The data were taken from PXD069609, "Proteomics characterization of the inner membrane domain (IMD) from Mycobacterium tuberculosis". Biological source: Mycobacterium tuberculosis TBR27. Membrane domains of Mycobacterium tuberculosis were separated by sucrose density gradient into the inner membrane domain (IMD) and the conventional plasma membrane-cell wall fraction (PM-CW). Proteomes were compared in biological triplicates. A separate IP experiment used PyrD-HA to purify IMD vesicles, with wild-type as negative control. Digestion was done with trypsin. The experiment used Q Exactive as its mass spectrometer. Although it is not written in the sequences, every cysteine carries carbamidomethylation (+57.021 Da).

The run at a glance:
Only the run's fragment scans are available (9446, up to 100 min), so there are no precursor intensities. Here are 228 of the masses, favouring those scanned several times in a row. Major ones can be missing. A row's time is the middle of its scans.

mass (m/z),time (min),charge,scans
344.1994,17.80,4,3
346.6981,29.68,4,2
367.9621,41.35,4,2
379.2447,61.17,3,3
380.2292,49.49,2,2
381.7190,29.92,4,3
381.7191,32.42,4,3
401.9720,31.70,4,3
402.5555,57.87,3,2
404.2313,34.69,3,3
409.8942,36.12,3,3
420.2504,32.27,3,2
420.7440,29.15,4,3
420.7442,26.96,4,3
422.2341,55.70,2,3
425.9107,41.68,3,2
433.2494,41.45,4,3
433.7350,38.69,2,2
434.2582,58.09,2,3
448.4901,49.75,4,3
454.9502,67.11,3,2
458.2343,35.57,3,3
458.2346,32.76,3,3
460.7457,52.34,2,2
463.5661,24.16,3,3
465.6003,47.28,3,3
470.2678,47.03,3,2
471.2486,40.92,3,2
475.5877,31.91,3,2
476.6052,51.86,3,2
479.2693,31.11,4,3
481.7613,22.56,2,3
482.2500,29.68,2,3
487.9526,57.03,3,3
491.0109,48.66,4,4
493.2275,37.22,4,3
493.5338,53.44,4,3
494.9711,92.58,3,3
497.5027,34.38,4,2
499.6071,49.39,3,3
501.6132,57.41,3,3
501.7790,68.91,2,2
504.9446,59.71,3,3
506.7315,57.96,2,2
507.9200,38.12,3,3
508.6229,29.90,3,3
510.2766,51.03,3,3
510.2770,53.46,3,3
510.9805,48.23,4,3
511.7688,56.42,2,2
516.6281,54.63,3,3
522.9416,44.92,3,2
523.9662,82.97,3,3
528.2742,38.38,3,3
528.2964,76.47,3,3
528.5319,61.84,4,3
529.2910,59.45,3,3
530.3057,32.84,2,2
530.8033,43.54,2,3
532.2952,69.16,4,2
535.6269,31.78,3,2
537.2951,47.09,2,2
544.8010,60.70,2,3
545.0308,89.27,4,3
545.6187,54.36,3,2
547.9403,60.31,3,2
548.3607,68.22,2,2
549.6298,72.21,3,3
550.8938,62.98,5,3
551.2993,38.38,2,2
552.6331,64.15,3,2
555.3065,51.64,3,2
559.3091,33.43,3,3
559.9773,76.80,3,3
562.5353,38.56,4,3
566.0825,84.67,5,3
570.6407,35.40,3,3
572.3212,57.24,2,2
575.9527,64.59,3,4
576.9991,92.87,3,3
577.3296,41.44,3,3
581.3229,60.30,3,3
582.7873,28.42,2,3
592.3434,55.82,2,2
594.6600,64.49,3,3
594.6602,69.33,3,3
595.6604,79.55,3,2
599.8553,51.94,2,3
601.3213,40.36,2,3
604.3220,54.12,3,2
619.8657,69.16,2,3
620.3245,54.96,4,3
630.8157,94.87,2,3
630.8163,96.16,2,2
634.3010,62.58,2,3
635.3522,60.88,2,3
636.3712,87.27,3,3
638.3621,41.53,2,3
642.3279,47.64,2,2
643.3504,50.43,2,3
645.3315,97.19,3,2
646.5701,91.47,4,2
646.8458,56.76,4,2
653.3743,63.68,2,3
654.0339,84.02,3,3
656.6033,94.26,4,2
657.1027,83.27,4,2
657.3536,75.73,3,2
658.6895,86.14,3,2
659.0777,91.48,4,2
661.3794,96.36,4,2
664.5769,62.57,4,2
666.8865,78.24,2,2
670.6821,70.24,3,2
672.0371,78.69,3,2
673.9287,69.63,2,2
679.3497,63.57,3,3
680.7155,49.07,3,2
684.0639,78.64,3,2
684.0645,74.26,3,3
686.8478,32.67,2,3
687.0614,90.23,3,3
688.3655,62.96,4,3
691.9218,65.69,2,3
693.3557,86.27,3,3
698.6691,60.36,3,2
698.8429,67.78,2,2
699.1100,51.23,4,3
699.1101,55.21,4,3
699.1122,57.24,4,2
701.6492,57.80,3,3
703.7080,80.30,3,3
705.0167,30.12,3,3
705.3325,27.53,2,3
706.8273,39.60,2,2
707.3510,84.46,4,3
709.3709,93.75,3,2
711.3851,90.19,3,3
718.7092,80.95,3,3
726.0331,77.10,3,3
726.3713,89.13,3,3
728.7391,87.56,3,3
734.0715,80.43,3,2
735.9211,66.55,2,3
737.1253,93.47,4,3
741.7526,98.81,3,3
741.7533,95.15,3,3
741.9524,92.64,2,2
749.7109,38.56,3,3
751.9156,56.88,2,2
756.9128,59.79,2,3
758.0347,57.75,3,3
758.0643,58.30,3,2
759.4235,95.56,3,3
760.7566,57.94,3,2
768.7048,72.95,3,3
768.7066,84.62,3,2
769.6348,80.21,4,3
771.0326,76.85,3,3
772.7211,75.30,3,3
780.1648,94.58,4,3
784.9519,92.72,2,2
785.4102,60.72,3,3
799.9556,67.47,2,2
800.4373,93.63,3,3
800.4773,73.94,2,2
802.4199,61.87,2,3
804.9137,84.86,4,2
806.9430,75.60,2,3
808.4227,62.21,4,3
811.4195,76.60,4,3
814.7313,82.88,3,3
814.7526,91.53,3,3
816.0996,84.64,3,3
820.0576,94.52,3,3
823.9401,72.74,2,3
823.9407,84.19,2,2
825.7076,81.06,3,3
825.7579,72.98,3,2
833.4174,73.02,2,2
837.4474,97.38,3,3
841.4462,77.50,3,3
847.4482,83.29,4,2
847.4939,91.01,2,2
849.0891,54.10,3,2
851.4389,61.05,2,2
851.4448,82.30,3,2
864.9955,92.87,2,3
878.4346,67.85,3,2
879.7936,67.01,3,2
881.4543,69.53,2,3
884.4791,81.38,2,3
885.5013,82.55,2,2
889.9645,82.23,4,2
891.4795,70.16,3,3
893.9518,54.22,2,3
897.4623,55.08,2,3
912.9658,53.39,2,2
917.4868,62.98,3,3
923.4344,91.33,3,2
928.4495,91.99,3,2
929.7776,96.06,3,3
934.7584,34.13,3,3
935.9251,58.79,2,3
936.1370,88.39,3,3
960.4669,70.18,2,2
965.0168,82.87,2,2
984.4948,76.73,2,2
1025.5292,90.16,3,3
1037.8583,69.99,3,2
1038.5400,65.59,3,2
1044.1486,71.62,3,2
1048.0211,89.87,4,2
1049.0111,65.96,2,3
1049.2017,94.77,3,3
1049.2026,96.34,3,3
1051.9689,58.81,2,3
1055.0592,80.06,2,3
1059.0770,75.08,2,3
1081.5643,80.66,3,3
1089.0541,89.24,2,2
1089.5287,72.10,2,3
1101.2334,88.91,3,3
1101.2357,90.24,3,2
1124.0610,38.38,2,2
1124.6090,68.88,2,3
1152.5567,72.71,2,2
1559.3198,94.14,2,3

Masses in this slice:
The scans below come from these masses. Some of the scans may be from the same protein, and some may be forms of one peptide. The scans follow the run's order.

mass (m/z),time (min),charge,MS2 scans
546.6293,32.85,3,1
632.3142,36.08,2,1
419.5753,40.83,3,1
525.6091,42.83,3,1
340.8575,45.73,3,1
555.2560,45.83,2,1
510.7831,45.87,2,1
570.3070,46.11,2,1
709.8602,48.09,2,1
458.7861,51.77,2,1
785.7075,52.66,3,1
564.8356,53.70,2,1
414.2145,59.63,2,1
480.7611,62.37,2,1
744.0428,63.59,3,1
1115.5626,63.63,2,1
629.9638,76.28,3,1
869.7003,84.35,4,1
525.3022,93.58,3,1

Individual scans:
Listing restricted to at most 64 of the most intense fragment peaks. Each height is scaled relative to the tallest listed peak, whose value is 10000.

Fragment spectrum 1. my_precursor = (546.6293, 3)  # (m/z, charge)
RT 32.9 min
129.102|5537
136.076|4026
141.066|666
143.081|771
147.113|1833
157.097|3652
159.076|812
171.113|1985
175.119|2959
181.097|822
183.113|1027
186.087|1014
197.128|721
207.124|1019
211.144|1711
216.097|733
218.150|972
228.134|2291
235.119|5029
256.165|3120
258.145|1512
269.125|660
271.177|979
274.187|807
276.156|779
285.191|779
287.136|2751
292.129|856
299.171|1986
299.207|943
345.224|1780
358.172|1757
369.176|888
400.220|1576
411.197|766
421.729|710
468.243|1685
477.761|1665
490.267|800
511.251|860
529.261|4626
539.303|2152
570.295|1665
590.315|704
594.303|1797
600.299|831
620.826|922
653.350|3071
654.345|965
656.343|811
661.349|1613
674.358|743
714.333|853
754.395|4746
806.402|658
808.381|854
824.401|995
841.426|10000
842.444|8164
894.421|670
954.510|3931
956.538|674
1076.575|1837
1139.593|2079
Suggested sequence: VGVAATGGALSTNGHAVR
Assignment confidence: very strong, 99%
Protein: Holliday junction branch migration complex subunit RuvA (ruvA, P9WGW3)
Labelled peaks: 129.102 = a2, 141.066 = TG-H2O internal, 143.081 = AA internal, 157.097 = b2, 159.076 = TG internal, 171.113 = VA internal, 175.119 = y1, 186.087 = GGA internal, 216.097 = TN internal, 228.134 = GVA internal, 256.165 = b3, 274.187 = y2, 287.136 = ATGG internal, 299.171 = GVAA internal, 345.224 = y3, 477.761 = y9++, 539.303 = y5, 570.295 = y12++, 620.826 = y13++, 653.350 = y6, 654.345 = y6 iso1, 656.343 = y14++, 754.395 = y7, 824.401 = y8-NH3, 841.426 = y8, 954.510 = y9, 1139.593 = y12
Likely co-fragmented peptide: KGVEDAGGTYQPHPAEAVVEK/4 at m/z 546.27, with 147.113 = y1, 276.156 = y2, 285.191 = b3, 529.261 = b5, 600.299 = b6, 714.333 = b8, 1076.575 = y10

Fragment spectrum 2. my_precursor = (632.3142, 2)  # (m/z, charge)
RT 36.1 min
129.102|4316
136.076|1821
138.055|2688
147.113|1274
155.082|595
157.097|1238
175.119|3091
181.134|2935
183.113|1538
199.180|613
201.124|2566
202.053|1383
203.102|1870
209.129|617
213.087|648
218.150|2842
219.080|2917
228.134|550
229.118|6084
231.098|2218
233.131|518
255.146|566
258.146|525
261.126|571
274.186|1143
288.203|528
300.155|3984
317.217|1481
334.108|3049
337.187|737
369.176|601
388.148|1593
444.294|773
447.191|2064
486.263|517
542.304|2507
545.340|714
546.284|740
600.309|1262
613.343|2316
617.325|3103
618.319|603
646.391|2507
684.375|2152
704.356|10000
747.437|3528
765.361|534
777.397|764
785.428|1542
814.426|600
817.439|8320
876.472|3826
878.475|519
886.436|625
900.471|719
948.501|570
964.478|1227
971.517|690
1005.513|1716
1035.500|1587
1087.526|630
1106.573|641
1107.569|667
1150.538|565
Suggested sequence: IDAM[+15.9949]LSANDVAK
Assignment confidence: very strong, 99%
Protein: Isoniazid-induced protein IniC (iniC, P9WJ95)
Labelled peaks: 129.102 = y1-H2O, 147.113 = y1, 201.124 = a2, 218.150 = y2, 219.080 = AM[+15.9949] internal, 229.118 = b2, 233.131 = M[+15.9949]L-CO internal, 261.126 = M[+15.9949]L internal, 300.155 = b3, 317.217 = y3, 334.108 = DAM[+15.9949] internal, 388.148 = SAND internal, 447.191 = b4, 546.284 = y5, 600.309 = precursor-CH4SO++, 617.325 = y6, 618.319 = y6 iso1, 704.356 = y7, 817.439 = y8, 900.471 = y9-CH4SO, 964.478 = y9, 971.517 = y10-CH4SO, 1035.500 = y10, 1150.538 = y11
Likely co-fragmented peptide: GVTEETTTGVLR/2 at m/z 631.83, with 157.097 = b2, 175.119 = y1, 258.146 = b3, 288.203 = y2, 444.294 = y4, 545.340 = y5, 646.391 = y6, 747.437 = y7, 876.472 = y8, 1005.513 = y9, 1106.573 = y10

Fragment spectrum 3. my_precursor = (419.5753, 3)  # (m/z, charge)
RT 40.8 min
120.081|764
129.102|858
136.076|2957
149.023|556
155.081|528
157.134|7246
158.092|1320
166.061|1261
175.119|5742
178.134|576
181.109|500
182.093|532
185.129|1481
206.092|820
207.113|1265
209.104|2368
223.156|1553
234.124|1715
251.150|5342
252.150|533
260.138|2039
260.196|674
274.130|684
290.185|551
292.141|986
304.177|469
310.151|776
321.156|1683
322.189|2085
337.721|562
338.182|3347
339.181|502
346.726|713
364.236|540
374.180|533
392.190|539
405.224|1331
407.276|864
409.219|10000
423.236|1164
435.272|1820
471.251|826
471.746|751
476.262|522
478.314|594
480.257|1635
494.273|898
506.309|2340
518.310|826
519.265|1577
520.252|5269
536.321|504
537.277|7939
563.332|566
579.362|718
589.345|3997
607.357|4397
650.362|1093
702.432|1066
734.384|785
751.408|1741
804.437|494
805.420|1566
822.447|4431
Suggested sequence: AILHATIQAYR
Assignment confidence: very strong, 99%
Protein: Isoniazid-induced protein IniC (iniC, P9WJ95)
Labelled peaks: 136.076 = immonium Y, 157.134 = a2, 158.092 = y1-NH3, 175.119 = y1, 181.109 = HA-CO internal, 185.129 = b2, 209.104 = HA internal, 223.156 = LH-CO internal, 251.150 = LH internal, 252.150 = LH internal iso1, 292.141 = HAT-H2O internal, 310.151 = HAT internal, 321.156 = y2-NH3, 322.189 = LHA internal, 338.182 = y2, 339.181 = y2 iso1, 364.236 = ILH internal, 392.190 = y3-NH3, 407.276 = a4, 409.219 = y3, 423.236 = LHAT internal, 435.272 = b4, 471.251 = y8-H2O++, 471.746 = y8-NH3++, 478.314 = a5, 480.257 = y8++, 506.309 = b5, 519.265 = y4-H2O, 520.252 = y4-NH3, 537.277 = y4, 579.362 = a6, 589.345 = b6-H2O, 607.357 = b6, 650.362 = y5, 702.432 = b7-H2O, 734.384 = y6-NH3, 751.408 = y6, 804.437 = y7-H2O, 805.420 = y7-NH3, 822.447 = y7

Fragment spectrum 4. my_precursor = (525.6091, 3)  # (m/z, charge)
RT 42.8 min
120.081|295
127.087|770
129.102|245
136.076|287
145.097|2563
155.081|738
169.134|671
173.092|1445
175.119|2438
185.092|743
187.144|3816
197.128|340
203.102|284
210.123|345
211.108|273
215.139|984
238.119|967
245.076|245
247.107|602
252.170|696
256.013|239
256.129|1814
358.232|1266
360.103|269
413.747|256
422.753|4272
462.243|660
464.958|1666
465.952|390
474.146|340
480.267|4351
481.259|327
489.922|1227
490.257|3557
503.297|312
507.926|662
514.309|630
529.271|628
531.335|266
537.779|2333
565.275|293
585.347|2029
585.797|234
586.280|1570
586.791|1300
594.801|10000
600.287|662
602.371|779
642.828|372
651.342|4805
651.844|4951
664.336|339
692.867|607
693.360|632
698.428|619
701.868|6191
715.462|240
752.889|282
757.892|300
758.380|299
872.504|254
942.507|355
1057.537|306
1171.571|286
Suggested sequence: ATTLNDDEIASLRR
Assignment confidence: very strong, 99%
Protein: Isoniazid-induced protein IniC (iniC, P9WJ95)
Labelled peaks: 145.097 = a2, 155.081 = b2-H2O, 173.092 = b2, 175.119 = y1, 185.092 = TT-H2O internal, 187.144 = TL-CO internal, 197.128 = TL-H2O internal, 203.102 = TT internal, 215.139 = TL internal, 245.076 = DE internal, 256.129 = b3-H2O, 358.232 = y6++, 360.103 = DDE internal, 413.747 = y7-H2O++, 422.753 = y7++, 474.146 = NDDE internal, 480.267 = y8++, 514.309 = y4-NH3, 529.271 = y9-NH3++, 531.335 = y4, 537.779 = y9++, 585.347 = y5-NH3, 585.797 = y10-H2O++, 594.801 = y10++, 602.371 = y5, 642.828 = y11-NH3++, 651.342 = y11++, 651.844 = y11++ iso1, 692.867 = y12-H2O++, 693.360 = y12-NH3++, 698.428 = y6-NH3, 701.868 = y12++, 715.462 = y6, 942.507 = y8-NH3, 1171.571 = y10-NH3

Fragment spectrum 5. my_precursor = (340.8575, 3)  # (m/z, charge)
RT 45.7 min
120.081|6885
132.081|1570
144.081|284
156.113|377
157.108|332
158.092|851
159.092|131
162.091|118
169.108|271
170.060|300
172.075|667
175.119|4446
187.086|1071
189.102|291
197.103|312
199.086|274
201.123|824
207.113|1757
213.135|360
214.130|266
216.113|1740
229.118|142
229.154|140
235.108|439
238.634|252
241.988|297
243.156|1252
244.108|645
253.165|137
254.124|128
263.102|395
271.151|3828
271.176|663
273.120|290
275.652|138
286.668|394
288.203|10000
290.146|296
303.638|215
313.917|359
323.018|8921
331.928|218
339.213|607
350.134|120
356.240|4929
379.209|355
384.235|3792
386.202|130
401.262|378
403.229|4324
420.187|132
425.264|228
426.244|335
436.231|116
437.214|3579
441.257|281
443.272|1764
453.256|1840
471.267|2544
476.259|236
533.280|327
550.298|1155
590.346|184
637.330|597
Suggested sequence: RGGLSFDLR
Assignment confidence: very strong, 99%
Protein: Isoniazid-induced protein IniC (iniC, P9WJ95)
Labelled peaks: 120.081 = immonium F, 157.108 = y1-H2O, 158.092 = y1-NH3, 175.119 = y1, 197.103 = b2-NH3, 201.123 = LS internal, 207.113 = SF-CO internal, 214.130 = b2, 229.118 = DL internal, 235.108 = SF internal, 243.156 = a3, 254.124 = b3-NH3, 263.102 = FD internal, 271.151 = b3, 271.176 = y2-NH3, 275.652 = y4++, 288.203 = y2, 350.134 = SFD internal, 356.240 = a4, 384.235 = b4, 386.202 = y3-NH3, 403.229 = y3, 443.272 = a5, 453.256 = b5-H2O, 471.267 = b5, 550.298 = y4, 637.330 = y5

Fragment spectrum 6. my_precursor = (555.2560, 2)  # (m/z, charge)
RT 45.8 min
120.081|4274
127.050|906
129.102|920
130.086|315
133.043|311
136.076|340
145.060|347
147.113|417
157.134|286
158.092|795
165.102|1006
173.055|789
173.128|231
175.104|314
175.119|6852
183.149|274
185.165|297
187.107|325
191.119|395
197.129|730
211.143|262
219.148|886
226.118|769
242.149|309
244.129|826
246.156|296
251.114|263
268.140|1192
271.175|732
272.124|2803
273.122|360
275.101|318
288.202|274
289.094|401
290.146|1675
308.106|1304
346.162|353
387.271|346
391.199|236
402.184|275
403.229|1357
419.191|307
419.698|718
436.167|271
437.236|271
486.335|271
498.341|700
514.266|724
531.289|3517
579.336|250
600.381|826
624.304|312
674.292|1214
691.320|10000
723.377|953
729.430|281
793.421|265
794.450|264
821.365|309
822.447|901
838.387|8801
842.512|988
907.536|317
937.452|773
Suggested sequence: GDVFCQLDR
Assignment confidence: very strong, 99%
Protein: Isoniazid-induced protein IniC (iniC, P9WJ95)
Labelled peaks: 120.081 = immonium F, 133.043 = immonium C(cam), 145.060 = a2, 158.092 = y1-NH3, 173.055 = b2, 175.119 = y1, 242.149 = QL internal, 244.129 = a3, 272.124 = b3, 273.122 = y2-NH3, 289.094 = CQ internal, 290.146 = y2, 308.106 = FC internal, 346.162 = y5++, 391.199 = a4, 402.184 = CQL internal, 403.229 = y3, 419.191 = b4, 419.698 = y6++, 436.167 = FCQ internal, 514.266 = y4-NH3, 531.289 = y4, 674.292 = y5-NH3, 691.320 = y5, 821.365 = y6-NH3, 838.387 = y6, 937.452 = y7

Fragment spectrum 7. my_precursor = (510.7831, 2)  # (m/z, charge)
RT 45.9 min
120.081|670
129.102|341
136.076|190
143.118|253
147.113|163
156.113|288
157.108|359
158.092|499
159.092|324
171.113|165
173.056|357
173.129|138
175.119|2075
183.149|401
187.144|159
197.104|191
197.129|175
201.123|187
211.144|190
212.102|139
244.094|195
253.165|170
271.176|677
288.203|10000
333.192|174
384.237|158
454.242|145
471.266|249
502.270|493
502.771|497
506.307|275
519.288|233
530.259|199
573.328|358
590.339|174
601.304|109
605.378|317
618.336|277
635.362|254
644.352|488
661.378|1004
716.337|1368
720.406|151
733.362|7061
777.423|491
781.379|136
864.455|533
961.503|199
Same neutral mass as scan 5, in a different charge state and at about the same time. Recurring here: that scan's b4, b5, y1 and y2.
Suggested sequence: RGGLSFDLR
Assignment confidence: very strong, 99%
Protein: Isoniazid-induced protein IniC (iniC, P9WJ95)
Labelled peaks: 120.081 = immonium F, 143.118 = GL-CO internal, 157.108 = y1-H2O, 158.092 = y1-NH3, 171.113 = GL internal, 173.129 = LS-CO internal, 175.119 = y1, 197.104 = b2-NH3, 201.123 = LS internal, 271.176 = y2-NH3, 288.203 = y2, 384.237 = b4, 454.242 = b5-NH3, 471.266 = b5, 502.270 = precursor-NH3++, 502.771 = precursor-NH3++ iso1, 590.339 = a6, 601.304 = b6-NH3, 618.336 = b6, 716.337 = b7-NH3, 733.362 = b7, 864.455 = y8

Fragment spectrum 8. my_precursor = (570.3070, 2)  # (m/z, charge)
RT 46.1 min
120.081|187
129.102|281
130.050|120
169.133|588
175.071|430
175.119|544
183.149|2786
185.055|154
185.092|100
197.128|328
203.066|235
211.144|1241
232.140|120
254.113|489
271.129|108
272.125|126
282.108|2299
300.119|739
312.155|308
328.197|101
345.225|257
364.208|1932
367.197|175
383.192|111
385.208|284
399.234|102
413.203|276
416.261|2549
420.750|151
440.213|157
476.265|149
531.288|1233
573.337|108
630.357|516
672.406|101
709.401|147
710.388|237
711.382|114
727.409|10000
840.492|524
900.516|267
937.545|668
Suggested sequence: DSPLPVDAGIR
Assignment confidence: very strong, 99%
Protein: Isoniazid-induced protein IniC (iniC, P9WJ95)
Labelled peaks: 169.133 = PV-CO internal, 175.071 = a2, 175.119 = y1, 183.149 = PL-CO internal, 185.055 = b2-H2O, 185.092 = SP internal, 197.128 = PV internal, 203.066 = b2, 211.144 = PL internal, 272.125 = a3, 282.108 = b3-H2O, 300.119 = b3, 312.155 = PVD internal, 328.197 = y3-NH3, 345.225 = y3, 364.208 = y7++, 383.192 = PVDA internal, 385.208 = a4, 399.234 = y4-NH3, 413.203 = b4, 416.261 = y4, 420.750 = y8++, 440.213 = PVDAG internal, 531.288 = y5, 630.357 = y6, 709.401 = y7-H2O, 710.388 = y7-NH3, 711.382 = y7-NH3 iso1, 727.409 = y7, 840.492 = y8, 937.545 = y9

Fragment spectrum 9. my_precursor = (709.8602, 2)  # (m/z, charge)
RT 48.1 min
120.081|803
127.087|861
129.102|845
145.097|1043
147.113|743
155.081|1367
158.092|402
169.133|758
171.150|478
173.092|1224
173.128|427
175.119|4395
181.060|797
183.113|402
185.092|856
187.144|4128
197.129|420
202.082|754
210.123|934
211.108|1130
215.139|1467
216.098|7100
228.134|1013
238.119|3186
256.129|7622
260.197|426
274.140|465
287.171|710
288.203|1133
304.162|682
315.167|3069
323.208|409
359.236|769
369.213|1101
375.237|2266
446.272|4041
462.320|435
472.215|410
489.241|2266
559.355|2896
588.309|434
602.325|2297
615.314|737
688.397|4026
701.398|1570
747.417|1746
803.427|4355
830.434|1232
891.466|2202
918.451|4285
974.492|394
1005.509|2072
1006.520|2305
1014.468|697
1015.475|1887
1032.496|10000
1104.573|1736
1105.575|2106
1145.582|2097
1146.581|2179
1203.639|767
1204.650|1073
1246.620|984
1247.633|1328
Compared with scan 4, the neutral mass is about 156.10 Da lighter. Recurring here: that scan's b2 and y1. Shifted by that mass: that scan's y4 to 375.237 (y3 here), y5 to 446.272 (y4 here), y6 to 559.355 (y5 here).
Suggested sequence: ATTLNDDEIASLR
Assignment confidence: very strong, 99%
Protein: Isoniazid-induced protein IniC (iniC, P9WJ95)
Labelled peaks: 145.097 = a2, 155.081 = b2-H2O, 158.092 = y1-NH3, 173.092 = b2, 175.119 = y1, 187.144 = TL-CO internal, 197.129 = TL-H2O internal, 215.139 = TL internal, 228.134 = LN internal, 256.129 = b3-H2O, 274.140 = b3, 288.203 = y2, 369.213 = b4-H2O, 375.237 = y3, 446.272 = y4, 559.355 = y5, 688.397 = y6, 803.427 = y7, 918.451 = y8, 1015.475 = y9-NH3, 1032.496 = y9, 1145.582 = y10, 1146.581 = y10 iso1, 1246.620 = y11, 1247.633 = y11 iso1

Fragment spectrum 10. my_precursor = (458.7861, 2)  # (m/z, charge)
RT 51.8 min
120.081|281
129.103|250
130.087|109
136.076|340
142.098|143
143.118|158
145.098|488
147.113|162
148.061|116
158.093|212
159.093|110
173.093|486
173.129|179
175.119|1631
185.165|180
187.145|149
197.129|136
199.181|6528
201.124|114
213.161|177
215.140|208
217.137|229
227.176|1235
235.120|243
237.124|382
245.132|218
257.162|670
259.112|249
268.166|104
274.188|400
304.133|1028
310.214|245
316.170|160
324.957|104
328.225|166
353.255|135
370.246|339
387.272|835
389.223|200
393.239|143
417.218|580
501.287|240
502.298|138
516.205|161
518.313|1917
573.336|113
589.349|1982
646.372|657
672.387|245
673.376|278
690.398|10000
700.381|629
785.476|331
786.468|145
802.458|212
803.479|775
Suggested sequence: LITAMIVR
Assignment confidence: very strong, 99%
Protein: Holliday junction branch migration complex subunit RuvA (ruvA, P9WGW3)
Labelled peaks: 145.098 = TA-CO internal, 158.093 = y1-NH3, 173.093 = TA internal, 175.119 = y1, 185.165 = IV-CO internal, 187.145 = IT-CO internal, 197.129 = IT-H2O internal, 199.181 = a2, 213.161 = IV internal, 215.140 = IT internal, 217.137 = MI-CO internal, 227.176 = b2, 245.132 = MI internal, 257.162 = y2-NH3, 274.188 = y2, 304.133 = TAM internal, 310.214 = b3-H2O, 316.170 = AMI internal, 328.225 = b3, 370.246 = y3-NH3, 387.272 = y3, 393.239 = y7-H2O++, 417.218 = ITAM internal, 501.287 = y4-NH3, 502.298 = y4-NH3 iso1, 518.313 = y4, 589.349 = y5, 672.387 = y6-H2O, 673.376 = y6-NH3, 690.398 = y6, 785.476 = y7-H2O, 786.468 = y7-H2O iso1, 803.479 = y7

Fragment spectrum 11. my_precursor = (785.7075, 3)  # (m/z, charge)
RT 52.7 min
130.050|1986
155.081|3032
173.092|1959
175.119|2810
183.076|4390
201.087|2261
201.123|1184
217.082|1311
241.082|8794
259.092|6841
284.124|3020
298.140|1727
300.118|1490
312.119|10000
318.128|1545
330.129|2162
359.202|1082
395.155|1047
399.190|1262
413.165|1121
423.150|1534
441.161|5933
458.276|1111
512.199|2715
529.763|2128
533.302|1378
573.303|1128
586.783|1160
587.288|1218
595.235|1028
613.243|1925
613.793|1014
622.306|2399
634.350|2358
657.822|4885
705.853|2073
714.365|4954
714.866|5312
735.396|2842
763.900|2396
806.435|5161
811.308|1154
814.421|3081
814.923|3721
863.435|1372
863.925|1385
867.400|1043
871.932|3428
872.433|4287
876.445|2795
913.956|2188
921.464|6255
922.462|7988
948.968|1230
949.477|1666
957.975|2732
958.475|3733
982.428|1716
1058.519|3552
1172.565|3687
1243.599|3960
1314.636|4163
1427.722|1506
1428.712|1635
Suggested sequence: [-17.0265]-QAEEATDTVLAANHDATTSSALR
Assignment confidence: very strong, 99%
Protein: Holliday junction branch migration complex subunit RuvA (ruvA, P9WGW3)
Labelled peaks: 155.081 = a2, 173.092 = AT internal, 175.119 = y1, 183.076 = b2, 201.087 = AE internal, 201.123 = TV internal, 217.082 = TD internal, 241.082 = EE-H2O internal, 259.092 = EE internal, 284.124 = a3, 300.118 = TDT-H2O internal, 312.119 = b3, 318.128 = TDT internal, 330.129 = AEE internal, 359.202 = y7-H2O++, 413.165 = a4, 423.150 = b4-H2O, 441.161 = b4, 512.199 = b5, 529.763 = y10++, 533.302 = y5, 586.783 = y11++, 587.288 = y11++ iso1, 595.235 = b6-H2O, 613.243 = b6, 613.793 = y12-NH3++, 622.306 = y12++, 634.350 = y6, 657.822 = y13++, 705.853 = y14-NH3++, 714.365 = y14++, 714.866 = y14++ iso1, 735.396 = y7, 763.900 = y15++, 806.435 = y8, 811.308 = b8-H2O, 814.421 = y16++, 814.923 = y16++ iso1, 871.932 = y17++, 872.433 = y17++ iso1, 913.956 = y18-NH3++, 921.464 = y9, 922.462 = y18++, 948.968 = y19-H2O++, 949.477 = y19-H2O++ iso1, 957.975 = y19++, 958.475 = y19++ iso1, 1058.519 = y10, 1172.565 = y11, 1243.599 = y12, 1314.636 = y13, 1427.722 = y14, 1428.712 = y14 iso1
Likely co-fragmented peptide: KAGEVEYVPSSEVDYMDVSPR/3 at m/z 786.37, with 458.276 = y4, 573.303 = y5, 867.400 = y7, 876.445 = b8, 982.428 = y8

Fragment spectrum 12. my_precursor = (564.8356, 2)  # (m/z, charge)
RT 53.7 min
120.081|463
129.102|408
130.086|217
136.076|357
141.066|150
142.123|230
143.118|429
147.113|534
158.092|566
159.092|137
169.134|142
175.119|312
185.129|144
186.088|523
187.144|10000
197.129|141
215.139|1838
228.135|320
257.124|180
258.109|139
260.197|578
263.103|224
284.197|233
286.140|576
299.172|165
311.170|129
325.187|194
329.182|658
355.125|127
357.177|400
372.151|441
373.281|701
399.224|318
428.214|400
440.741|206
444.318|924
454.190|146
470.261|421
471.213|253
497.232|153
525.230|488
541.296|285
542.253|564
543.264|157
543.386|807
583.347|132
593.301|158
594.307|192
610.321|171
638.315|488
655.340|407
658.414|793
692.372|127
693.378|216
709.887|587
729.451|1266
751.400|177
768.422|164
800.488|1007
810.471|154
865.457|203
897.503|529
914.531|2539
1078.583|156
Suggested sequence: TLNAADVALLK
Assignment confidence: very strong, 99%
Protein: Isoniazid-induced protein IniC (iniC, P9WJ95)
Labelled peaks: 129.102 = y1-H2O, 130.086 = y1-NH3, 147.113 = y1, 158.092 = NA-CO internal, 159.092 = NA-CO internal iso1, 185.129 = AL internal, 186.088 = NA internal, 187.144 = a2, 197.129 = b2-H2O, 215.139 = b2, 228.135 = LN internal, 257.124 = NAA internal, 258.109 = AAD internal, 260.197 = y2, 284.197 = VAL internal, 286.140 = ADV internal, 299.172 = LNA internal, 311.170 = b3-H2O, 329.182 = b3, 357.177 = AADV internal, 372.151 = NAAD internal, 373.281 = y3, 399.224 = DVAL internal, 444.318 = y4, 543.386 = y5, 658.414 = y6, 729.451 = y7, 800.488 = y8, 897.503 = y9-NH3, 914.531 = y9

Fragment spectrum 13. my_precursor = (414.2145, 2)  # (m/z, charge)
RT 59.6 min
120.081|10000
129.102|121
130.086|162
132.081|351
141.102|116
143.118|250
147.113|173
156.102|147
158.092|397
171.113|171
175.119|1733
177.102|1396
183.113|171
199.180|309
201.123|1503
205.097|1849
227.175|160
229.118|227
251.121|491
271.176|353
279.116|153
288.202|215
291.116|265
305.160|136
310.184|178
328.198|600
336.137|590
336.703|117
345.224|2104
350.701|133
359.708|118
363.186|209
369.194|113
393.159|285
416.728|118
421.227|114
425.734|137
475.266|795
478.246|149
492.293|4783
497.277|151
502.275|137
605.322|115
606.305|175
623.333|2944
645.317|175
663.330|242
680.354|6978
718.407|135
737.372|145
Suggested sequence: FGMFGIR
Assignment confidence: very strong, 99%
Protein: Isoniazid-induced protein IniC (iniC, P9WJ95)
Labelled peaks: 120.081 = immonium F, 143.118 = GI-CO internal, 158.092 = y1-NH3, 171.113 = GI internal, 175.119 = y1, 177.102 = a2, 205.097 = b2, 251.121 = MF-CO internal, 271.176 = y2-NH3, 279.116 = MF internal, 288.202 = y2, 328.198 = y3-NH3, 336.137 = b3, 345.224 = y3, 393.159 = GMFG internal, 475.266 = y4-NH3, 492.293 = y4, 606.305 = y5-NH3, 623.333 = y5, 663.330 = y6-NH3, 680.354 = y6

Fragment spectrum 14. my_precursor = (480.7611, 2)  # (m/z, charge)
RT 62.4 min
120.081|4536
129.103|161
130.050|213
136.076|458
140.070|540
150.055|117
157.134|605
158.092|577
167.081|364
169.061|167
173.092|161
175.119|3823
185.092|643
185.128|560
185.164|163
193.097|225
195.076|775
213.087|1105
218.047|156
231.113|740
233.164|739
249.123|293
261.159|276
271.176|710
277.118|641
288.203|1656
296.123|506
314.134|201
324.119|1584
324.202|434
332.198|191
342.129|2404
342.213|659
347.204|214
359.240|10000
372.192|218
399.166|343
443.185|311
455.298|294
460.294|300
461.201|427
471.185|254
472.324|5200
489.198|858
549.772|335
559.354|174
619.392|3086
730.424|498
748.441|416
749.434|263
Suggested sequence: [-17.0265]-QTEFIALR
Assignment confidence: very strong, 99%
Protein: Isoniazid-induced protein IniC (iniC, P9WJ95)
Labelled peaks: 120.081 = immonium F, 157.134 = IA-CO internal, 158.092 = y1-NH3, 175.119 = y1, 185.092 = a2, 185.128 = IA internal, 195.076 = b2-H2O, 213.087 = b2, 233.164 = FI-CO internal, 249.123 = EF-CO internal, 261.159 = FI internal, 271.176 = y2-NH3, 277.118 = EF internal, 288.203 = y2, 314.134 = a3, 324.119 = b3-H2O, 332.198 = FIA internal, 342.129 = b3, 342.213 = y3-NH3, 359.240 = y3, 455.298 = y4-NH3, 461.201 = a4, 471.185 = b4-H2O, 472.324 = y4, 489.198 = b4, 619.392 = y5, 730.424 = y6-H2O, 748.441 = y6, 749.434 = y6 iso1

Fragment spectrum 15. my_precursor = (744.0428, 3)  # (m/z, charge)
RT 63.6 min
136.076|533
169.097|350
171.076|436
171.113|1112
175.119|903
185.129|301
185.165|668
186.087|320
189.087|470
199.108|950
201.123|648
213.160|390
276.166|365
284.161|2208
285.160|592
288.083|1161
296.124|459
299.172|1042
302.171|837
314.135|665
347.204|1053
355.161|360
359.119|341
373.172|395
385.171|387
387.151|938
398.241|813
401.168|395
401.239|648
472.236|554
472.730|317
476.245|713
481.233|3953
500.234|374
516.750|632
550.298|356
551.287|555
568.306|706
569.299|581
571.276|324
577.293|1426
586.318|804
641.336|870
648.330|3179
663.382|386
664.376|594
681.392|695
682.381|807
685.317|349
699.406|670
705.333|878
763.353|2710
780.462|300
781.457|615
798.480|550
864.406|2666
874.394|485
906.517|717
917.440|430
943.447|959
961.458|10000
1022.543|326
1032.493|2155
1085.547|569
Suggested sequence: STLVNALVGDDIAPTDATEATR
Assignment confidence: very strong, 99%
Protein: Isoniazid-induced protein IniC (iniC, P9WJ95)
Labelled peaks: 169.097 = AP internal, 171.076 = b2-H2O, 171.113 = PT-CO internal, 175.119 = y1, 185.129 = AL internal, 185.165 = LV-CO internal, 186.087 = NA internal, 189.087 = b2, 199.108 = PT internal, 213.160 = LV internal, 276.166 = y2, 284.161 = b3-H2O, 285.160 = VNA internal, 288.083 = GDD internal, 296.124 = PTD-H2O internal, 299.172 = NAL internal, 302.171 = b3, 314.135 = PTD internal, 347.204 = y3, 373.172 = ATEA internal, 385.171 = APTD internal, 387.151 = VGDD internal, 398.241 = LVNA internal, 401.168 = GDDI internal, 401.239 = b4, 476.245 = y4, 481.233 = y9++, 516.750 = y10++, 568.306 = b6-H2O, 577.293 = y5, 586.318 = b6, 648.330 = y6, 681.392 = b7-H2O, 682.381 = b7-NH3, 699.406 = b7, 763.353 = y7, 780.462 = b8-H2O, 864.406 = y8, 943.447 = y9-H2O, 961.458 = y9, 1032.493 = y10, 1085.547 = b11

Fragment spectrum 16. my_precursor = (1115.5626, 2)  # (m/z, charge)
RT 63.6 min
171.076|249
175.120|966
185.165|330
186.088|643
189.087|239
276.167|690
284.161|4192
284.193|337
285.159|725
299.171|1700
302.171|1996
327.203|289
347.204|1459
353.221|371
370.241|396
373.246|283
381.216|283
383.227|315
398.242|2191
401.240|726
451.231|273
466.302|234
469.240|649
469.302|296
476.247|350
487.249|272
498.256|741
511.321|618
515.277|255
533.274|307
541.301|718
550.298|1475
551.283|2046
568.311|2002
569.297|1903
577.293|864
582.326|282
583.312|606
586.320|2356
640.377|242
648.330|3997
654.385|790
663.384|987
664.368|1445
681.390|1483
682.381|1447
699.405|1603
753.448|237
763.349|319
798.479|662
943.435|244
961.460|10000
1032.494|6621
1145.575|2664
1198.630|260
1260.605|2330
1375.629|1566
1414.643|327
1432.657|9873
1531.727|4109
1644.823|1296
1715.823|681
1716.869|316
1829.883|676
The same neutral mass as scan 15, at another charge and at about the same time. The peaks in common include that scan's y1, y2, y3, y4, y5, y6, y9 and y10.
Suggested sequence: STLVNALVGDDIAPTDATEATR
Assignment confidence: very strong, 99%
Protein: Isoniazid-induced protein IniC (iniC, P9WJ95)
Labelled peaks: 171.076 = b2-H2O, 175.120 = y1, 186.088 = NA internal, 189.087 = b2, 276.167 = y2, 284.161 = b3-H2O, 284.193 = ALV internal, 285.159 = VNA internal, 299.171 = NAL internal, 302.171 = b3, 327.203 = LVN internal, 347.204 = y3, 373.246 = a4, 383.227 = b4-H2O, 398.242 = LVNA internal, 401.240 = b4, 476.247 = y4, 498.256 = b5-NH3, 515.277 = b5, 568.311 = b6-H2O, 569.297 = b6-NH3, 577.293 = y5, 586.320 = b6, 648.330 = y6, 681.390 = b7-H2O, 682.381 = b7-NH3, 699.405 = b7, 798.479 = b8, 961.460 = y9, 1032.494 = y10, 1145.575 = y11, 1198.630 = b12, 1260.605 = y12, 1375.629 = y13, 1414.643 = y14-H2O, 1432.657 = y14, 1531.727 = y15, 1644.823 = y16, 1829.883 = y18

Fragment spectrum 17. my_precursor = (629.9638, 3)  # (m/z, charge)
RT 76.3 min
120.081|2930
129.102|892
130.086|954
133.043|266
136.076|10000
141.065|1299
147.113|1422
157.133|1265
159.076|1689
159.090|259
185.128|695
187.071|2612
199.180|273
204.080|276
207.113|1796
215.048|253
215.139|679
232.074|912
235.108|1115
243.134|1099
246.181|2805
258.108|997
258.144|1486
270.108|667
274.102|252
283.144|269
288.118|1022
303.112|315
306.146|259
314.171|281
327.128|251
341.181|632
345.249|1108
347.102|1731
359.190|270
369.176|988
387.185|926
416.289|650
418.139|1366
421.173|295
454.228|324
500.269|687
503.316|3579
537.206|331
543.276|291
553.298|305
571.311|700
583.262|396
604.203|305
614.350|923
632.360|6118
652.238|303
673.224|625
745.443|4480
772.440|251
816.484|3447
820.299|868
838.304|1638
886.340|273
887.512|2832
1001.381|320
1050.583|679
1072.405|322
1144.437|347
Suggested sequence: GEACADSFYAALESAVVK
Assignment confidence: very strong, 99%
Protein: Ribosome hibernation promotion factor (hpf, O05886)
Labelled peaks: 120.081 = immonium F, 129.102 = y1-H2O, 130.086 = y1-NH3, 133.043 = immonium C(cam), 136.076 = immonium Y, 147.113 = y1, 157.133 = AL-CO internal, 159.076 = a2, 185.128 = AL internal, 187.071 = b2, 204.080 = AC-CO internal, 207.113 = SF-CO internal, 215.139 = LE-CO internal, 232.074 = AC internal, 235.108 = SF internal, 243.134 = LE internal, 246.181 = y2, 258.108 = b3, 258.144 = SAV internal, 270.108 = ESA-H2O internal, 274.102 = ADS internal, 288.118 = ESA internal, 303.112 = ACA internal, 306.146 = YAA internal, 314.171 = ALE internal, 345.249 = y3, 347.102 = CAD internal, 387.185 = ESAV internal, 416.289 = y4, 418.139 = b4, 421.173 = ADSF internal, 503.316 = y5, 604.203 = b6, 614.350 = y6-H2O, 632.360 = y6, 673.224 = b7-H2O, 745.443 = y7, 816.484 = y8, 820.299 = b8-H2O, 838.304 = b8, 887.512 = y9, 1050.583 = y10, 1072.405 = b10

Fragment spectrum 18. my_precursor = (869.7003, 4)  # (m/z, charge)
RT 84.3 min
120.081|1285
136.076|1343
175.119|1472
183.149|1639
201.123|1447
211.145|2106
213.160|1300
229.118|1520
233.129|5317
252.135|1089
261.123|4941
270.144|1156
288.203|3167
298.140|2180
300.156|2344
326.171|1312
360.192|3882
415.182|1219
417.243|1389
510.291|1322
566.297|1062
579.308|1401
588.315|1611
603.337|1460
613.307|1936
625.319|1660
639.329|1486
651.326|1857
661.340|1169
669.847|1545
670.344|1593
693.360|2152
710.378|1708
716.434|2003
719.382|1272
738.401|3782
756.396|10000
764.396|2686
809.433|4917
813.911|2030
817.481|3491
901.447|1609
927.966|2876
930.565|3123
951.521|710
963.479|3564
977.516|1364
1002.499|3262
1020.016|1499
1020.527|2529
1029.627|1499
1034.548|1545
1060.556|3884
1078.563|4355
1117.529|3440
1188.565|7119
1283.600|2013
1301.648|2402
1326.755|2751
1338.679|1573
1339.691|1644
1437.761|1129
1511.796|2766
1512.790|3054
Suggested sequence: FVQTHPVPATPYVIADIDPLLADTHAFEELR
Assignment confidence: very strong, 99%
Protein: Isoniazid-induced protein IniC (iniC, P9WJ95)
Labelled peaks: 120.081 = immonium F, 136.076 = immonium Y, 175.119 = y1, 183.149 = PL-CO internal, 201.123 = DI-CO internal, 211.145 = PL internal, 213.160 = VI internal, 229.118 = DI internal, 233.129 = PY-CO internal, 252.135 = PAT-H2O internal, 261.123 = PY internal, 270.144 = PAT internal, 288.203 = y2, 300.156 = IAD internal, 326.171 = IDP internal, 360.192 = PYV internal, 415.182 = ADID internal, 417.243 = y3, 510.291 = PLLAD internal, 579.308 = b11-H2O++, 588.315 = b11++, 613.307 = b5, 651.326 = y11++, 661.340 = b12-NH3++, 669.847 = b12++, 670.344 = b12++ iso1, 693.360 = y5, 719.382 = b13++, 756.396 = y13++, 764.396 = y6, 809.433 = b7, 813.911 = y14++, 901.447 = y7, 927.966 = y16++, 963.479 = y17++, 977.516 = b9, 1002.499 = y8, 1020.016 = y18++, 1020.527 = b28+++, 1034.548 = y28+++, 1060.556 = b10-H2O, 1078.563 = b10, 1117.529 = y9, 1188.565 = y10, 1301.648 = y11, 1338.679 = b12, 1339.691 = b12 iso1, 1437.761 = b13, 1511.796 = y13, 1512.790 = y13 iso1

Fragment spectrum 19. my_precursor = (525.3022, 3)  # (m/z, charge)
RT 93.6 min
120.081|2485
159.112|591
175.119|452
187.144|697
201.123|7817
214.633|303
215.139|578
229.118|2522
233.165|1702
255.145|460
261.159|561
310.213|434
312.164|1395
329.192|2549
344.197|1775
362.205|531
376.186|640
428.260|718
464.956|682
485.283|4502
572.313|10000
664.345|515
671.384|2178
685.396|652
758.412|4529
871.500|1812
Suggested sequence: DLFLTLLSVSGVGPR
Assignment confidence: very strong, 99%
Protein: Holliday junction branch migration complex subunit RuvA (ruvA, P9WGW3)
Labelled peaks: 120.081 = immonium F, 175.119 = y1, 187.144 = LT-CO internal, 201.123 = a2, 214.633 = y4++, 215.139 = LT internal, 229.118 = b2, 233.165 = LF-CO internal, 255.145 = y2-NH3, 261.159 = LF internal, 312.164 = y3-NH3, 329.192 = y3, 344.197 = FLT-H2O internal, 362.205 = FLT internal, 376.186 = b3, 428.260 = y4, 485.283 = y5, 572.313 = y6, 671.384 = y7, 685.396 = b6-H2O, 758.412 = y8, 871.500 = y9

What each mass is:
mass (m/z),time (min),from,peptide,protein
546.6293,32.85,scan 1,VGVAATGGALSTNGHAVR,ruvA
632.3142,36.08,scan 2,IDAM[+15.9949]LSANDVAK,iniC
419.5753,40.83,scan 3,AILHATIQAYR,iniC
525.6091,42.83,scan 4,ATTLNDDEIASLRR,iniC
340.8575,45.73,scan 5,RGGLSFDLR,iniC
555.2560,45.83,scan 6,GDVFCQLDR,iniC
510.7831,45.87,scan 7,RGGLSFDLR,iniC
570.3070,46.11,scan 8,DSPLPVDAGIR,iniC
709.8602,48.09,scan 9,ATTLNDDEIASLR,iniC
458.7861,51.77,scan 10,LITAMIVR,ruvA
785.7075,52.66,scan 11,[-17.0265]-QAEEATDTVLAANHDATTSSALR,ruvA
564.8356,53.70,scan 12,TLNAADVALLK,iniC
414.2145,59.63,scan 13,FGMFGIR,iniC
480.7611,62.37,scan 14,[-17.0265]-QTEFIALR,iniC
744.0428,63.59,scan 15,STLVNALVGDDIAPTDATEATR,iniC
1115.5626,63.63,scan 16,STLVNALVGDDIAPTDATEATR,iniC
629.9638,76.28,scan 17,GEACADSFYAALESAVVK,hpf
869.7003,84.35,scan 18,FVQTHPVPATPYVIADIDPLLADTHAFEELR,iniC
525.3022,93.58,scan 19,DLFLTLLSVSGVGPR,ruvA

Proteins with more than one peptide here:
- Scans 1, 10, 11 and 19: 4 peptides of Holliday junction branch migration complex subunit RuvA (ruvA, P9WGW3). These scans cover residues 46-53, 69-83, 131-148 and 164-186 of its 196 residues.
- Scans 2, 3, 4, 5, 6, 7, 8, 9, 12, 13, 14, 15, 16 and 18: 12 peptides of Isoniazid-induced protein IniC (iniC, P9WJ95). These scans cover residues 9-19, 28-36, 58-79, 109-117, 180-190, 220-231, 262-269, 293-303, 310-316, 372-402 and 411-424 of its 493 residues.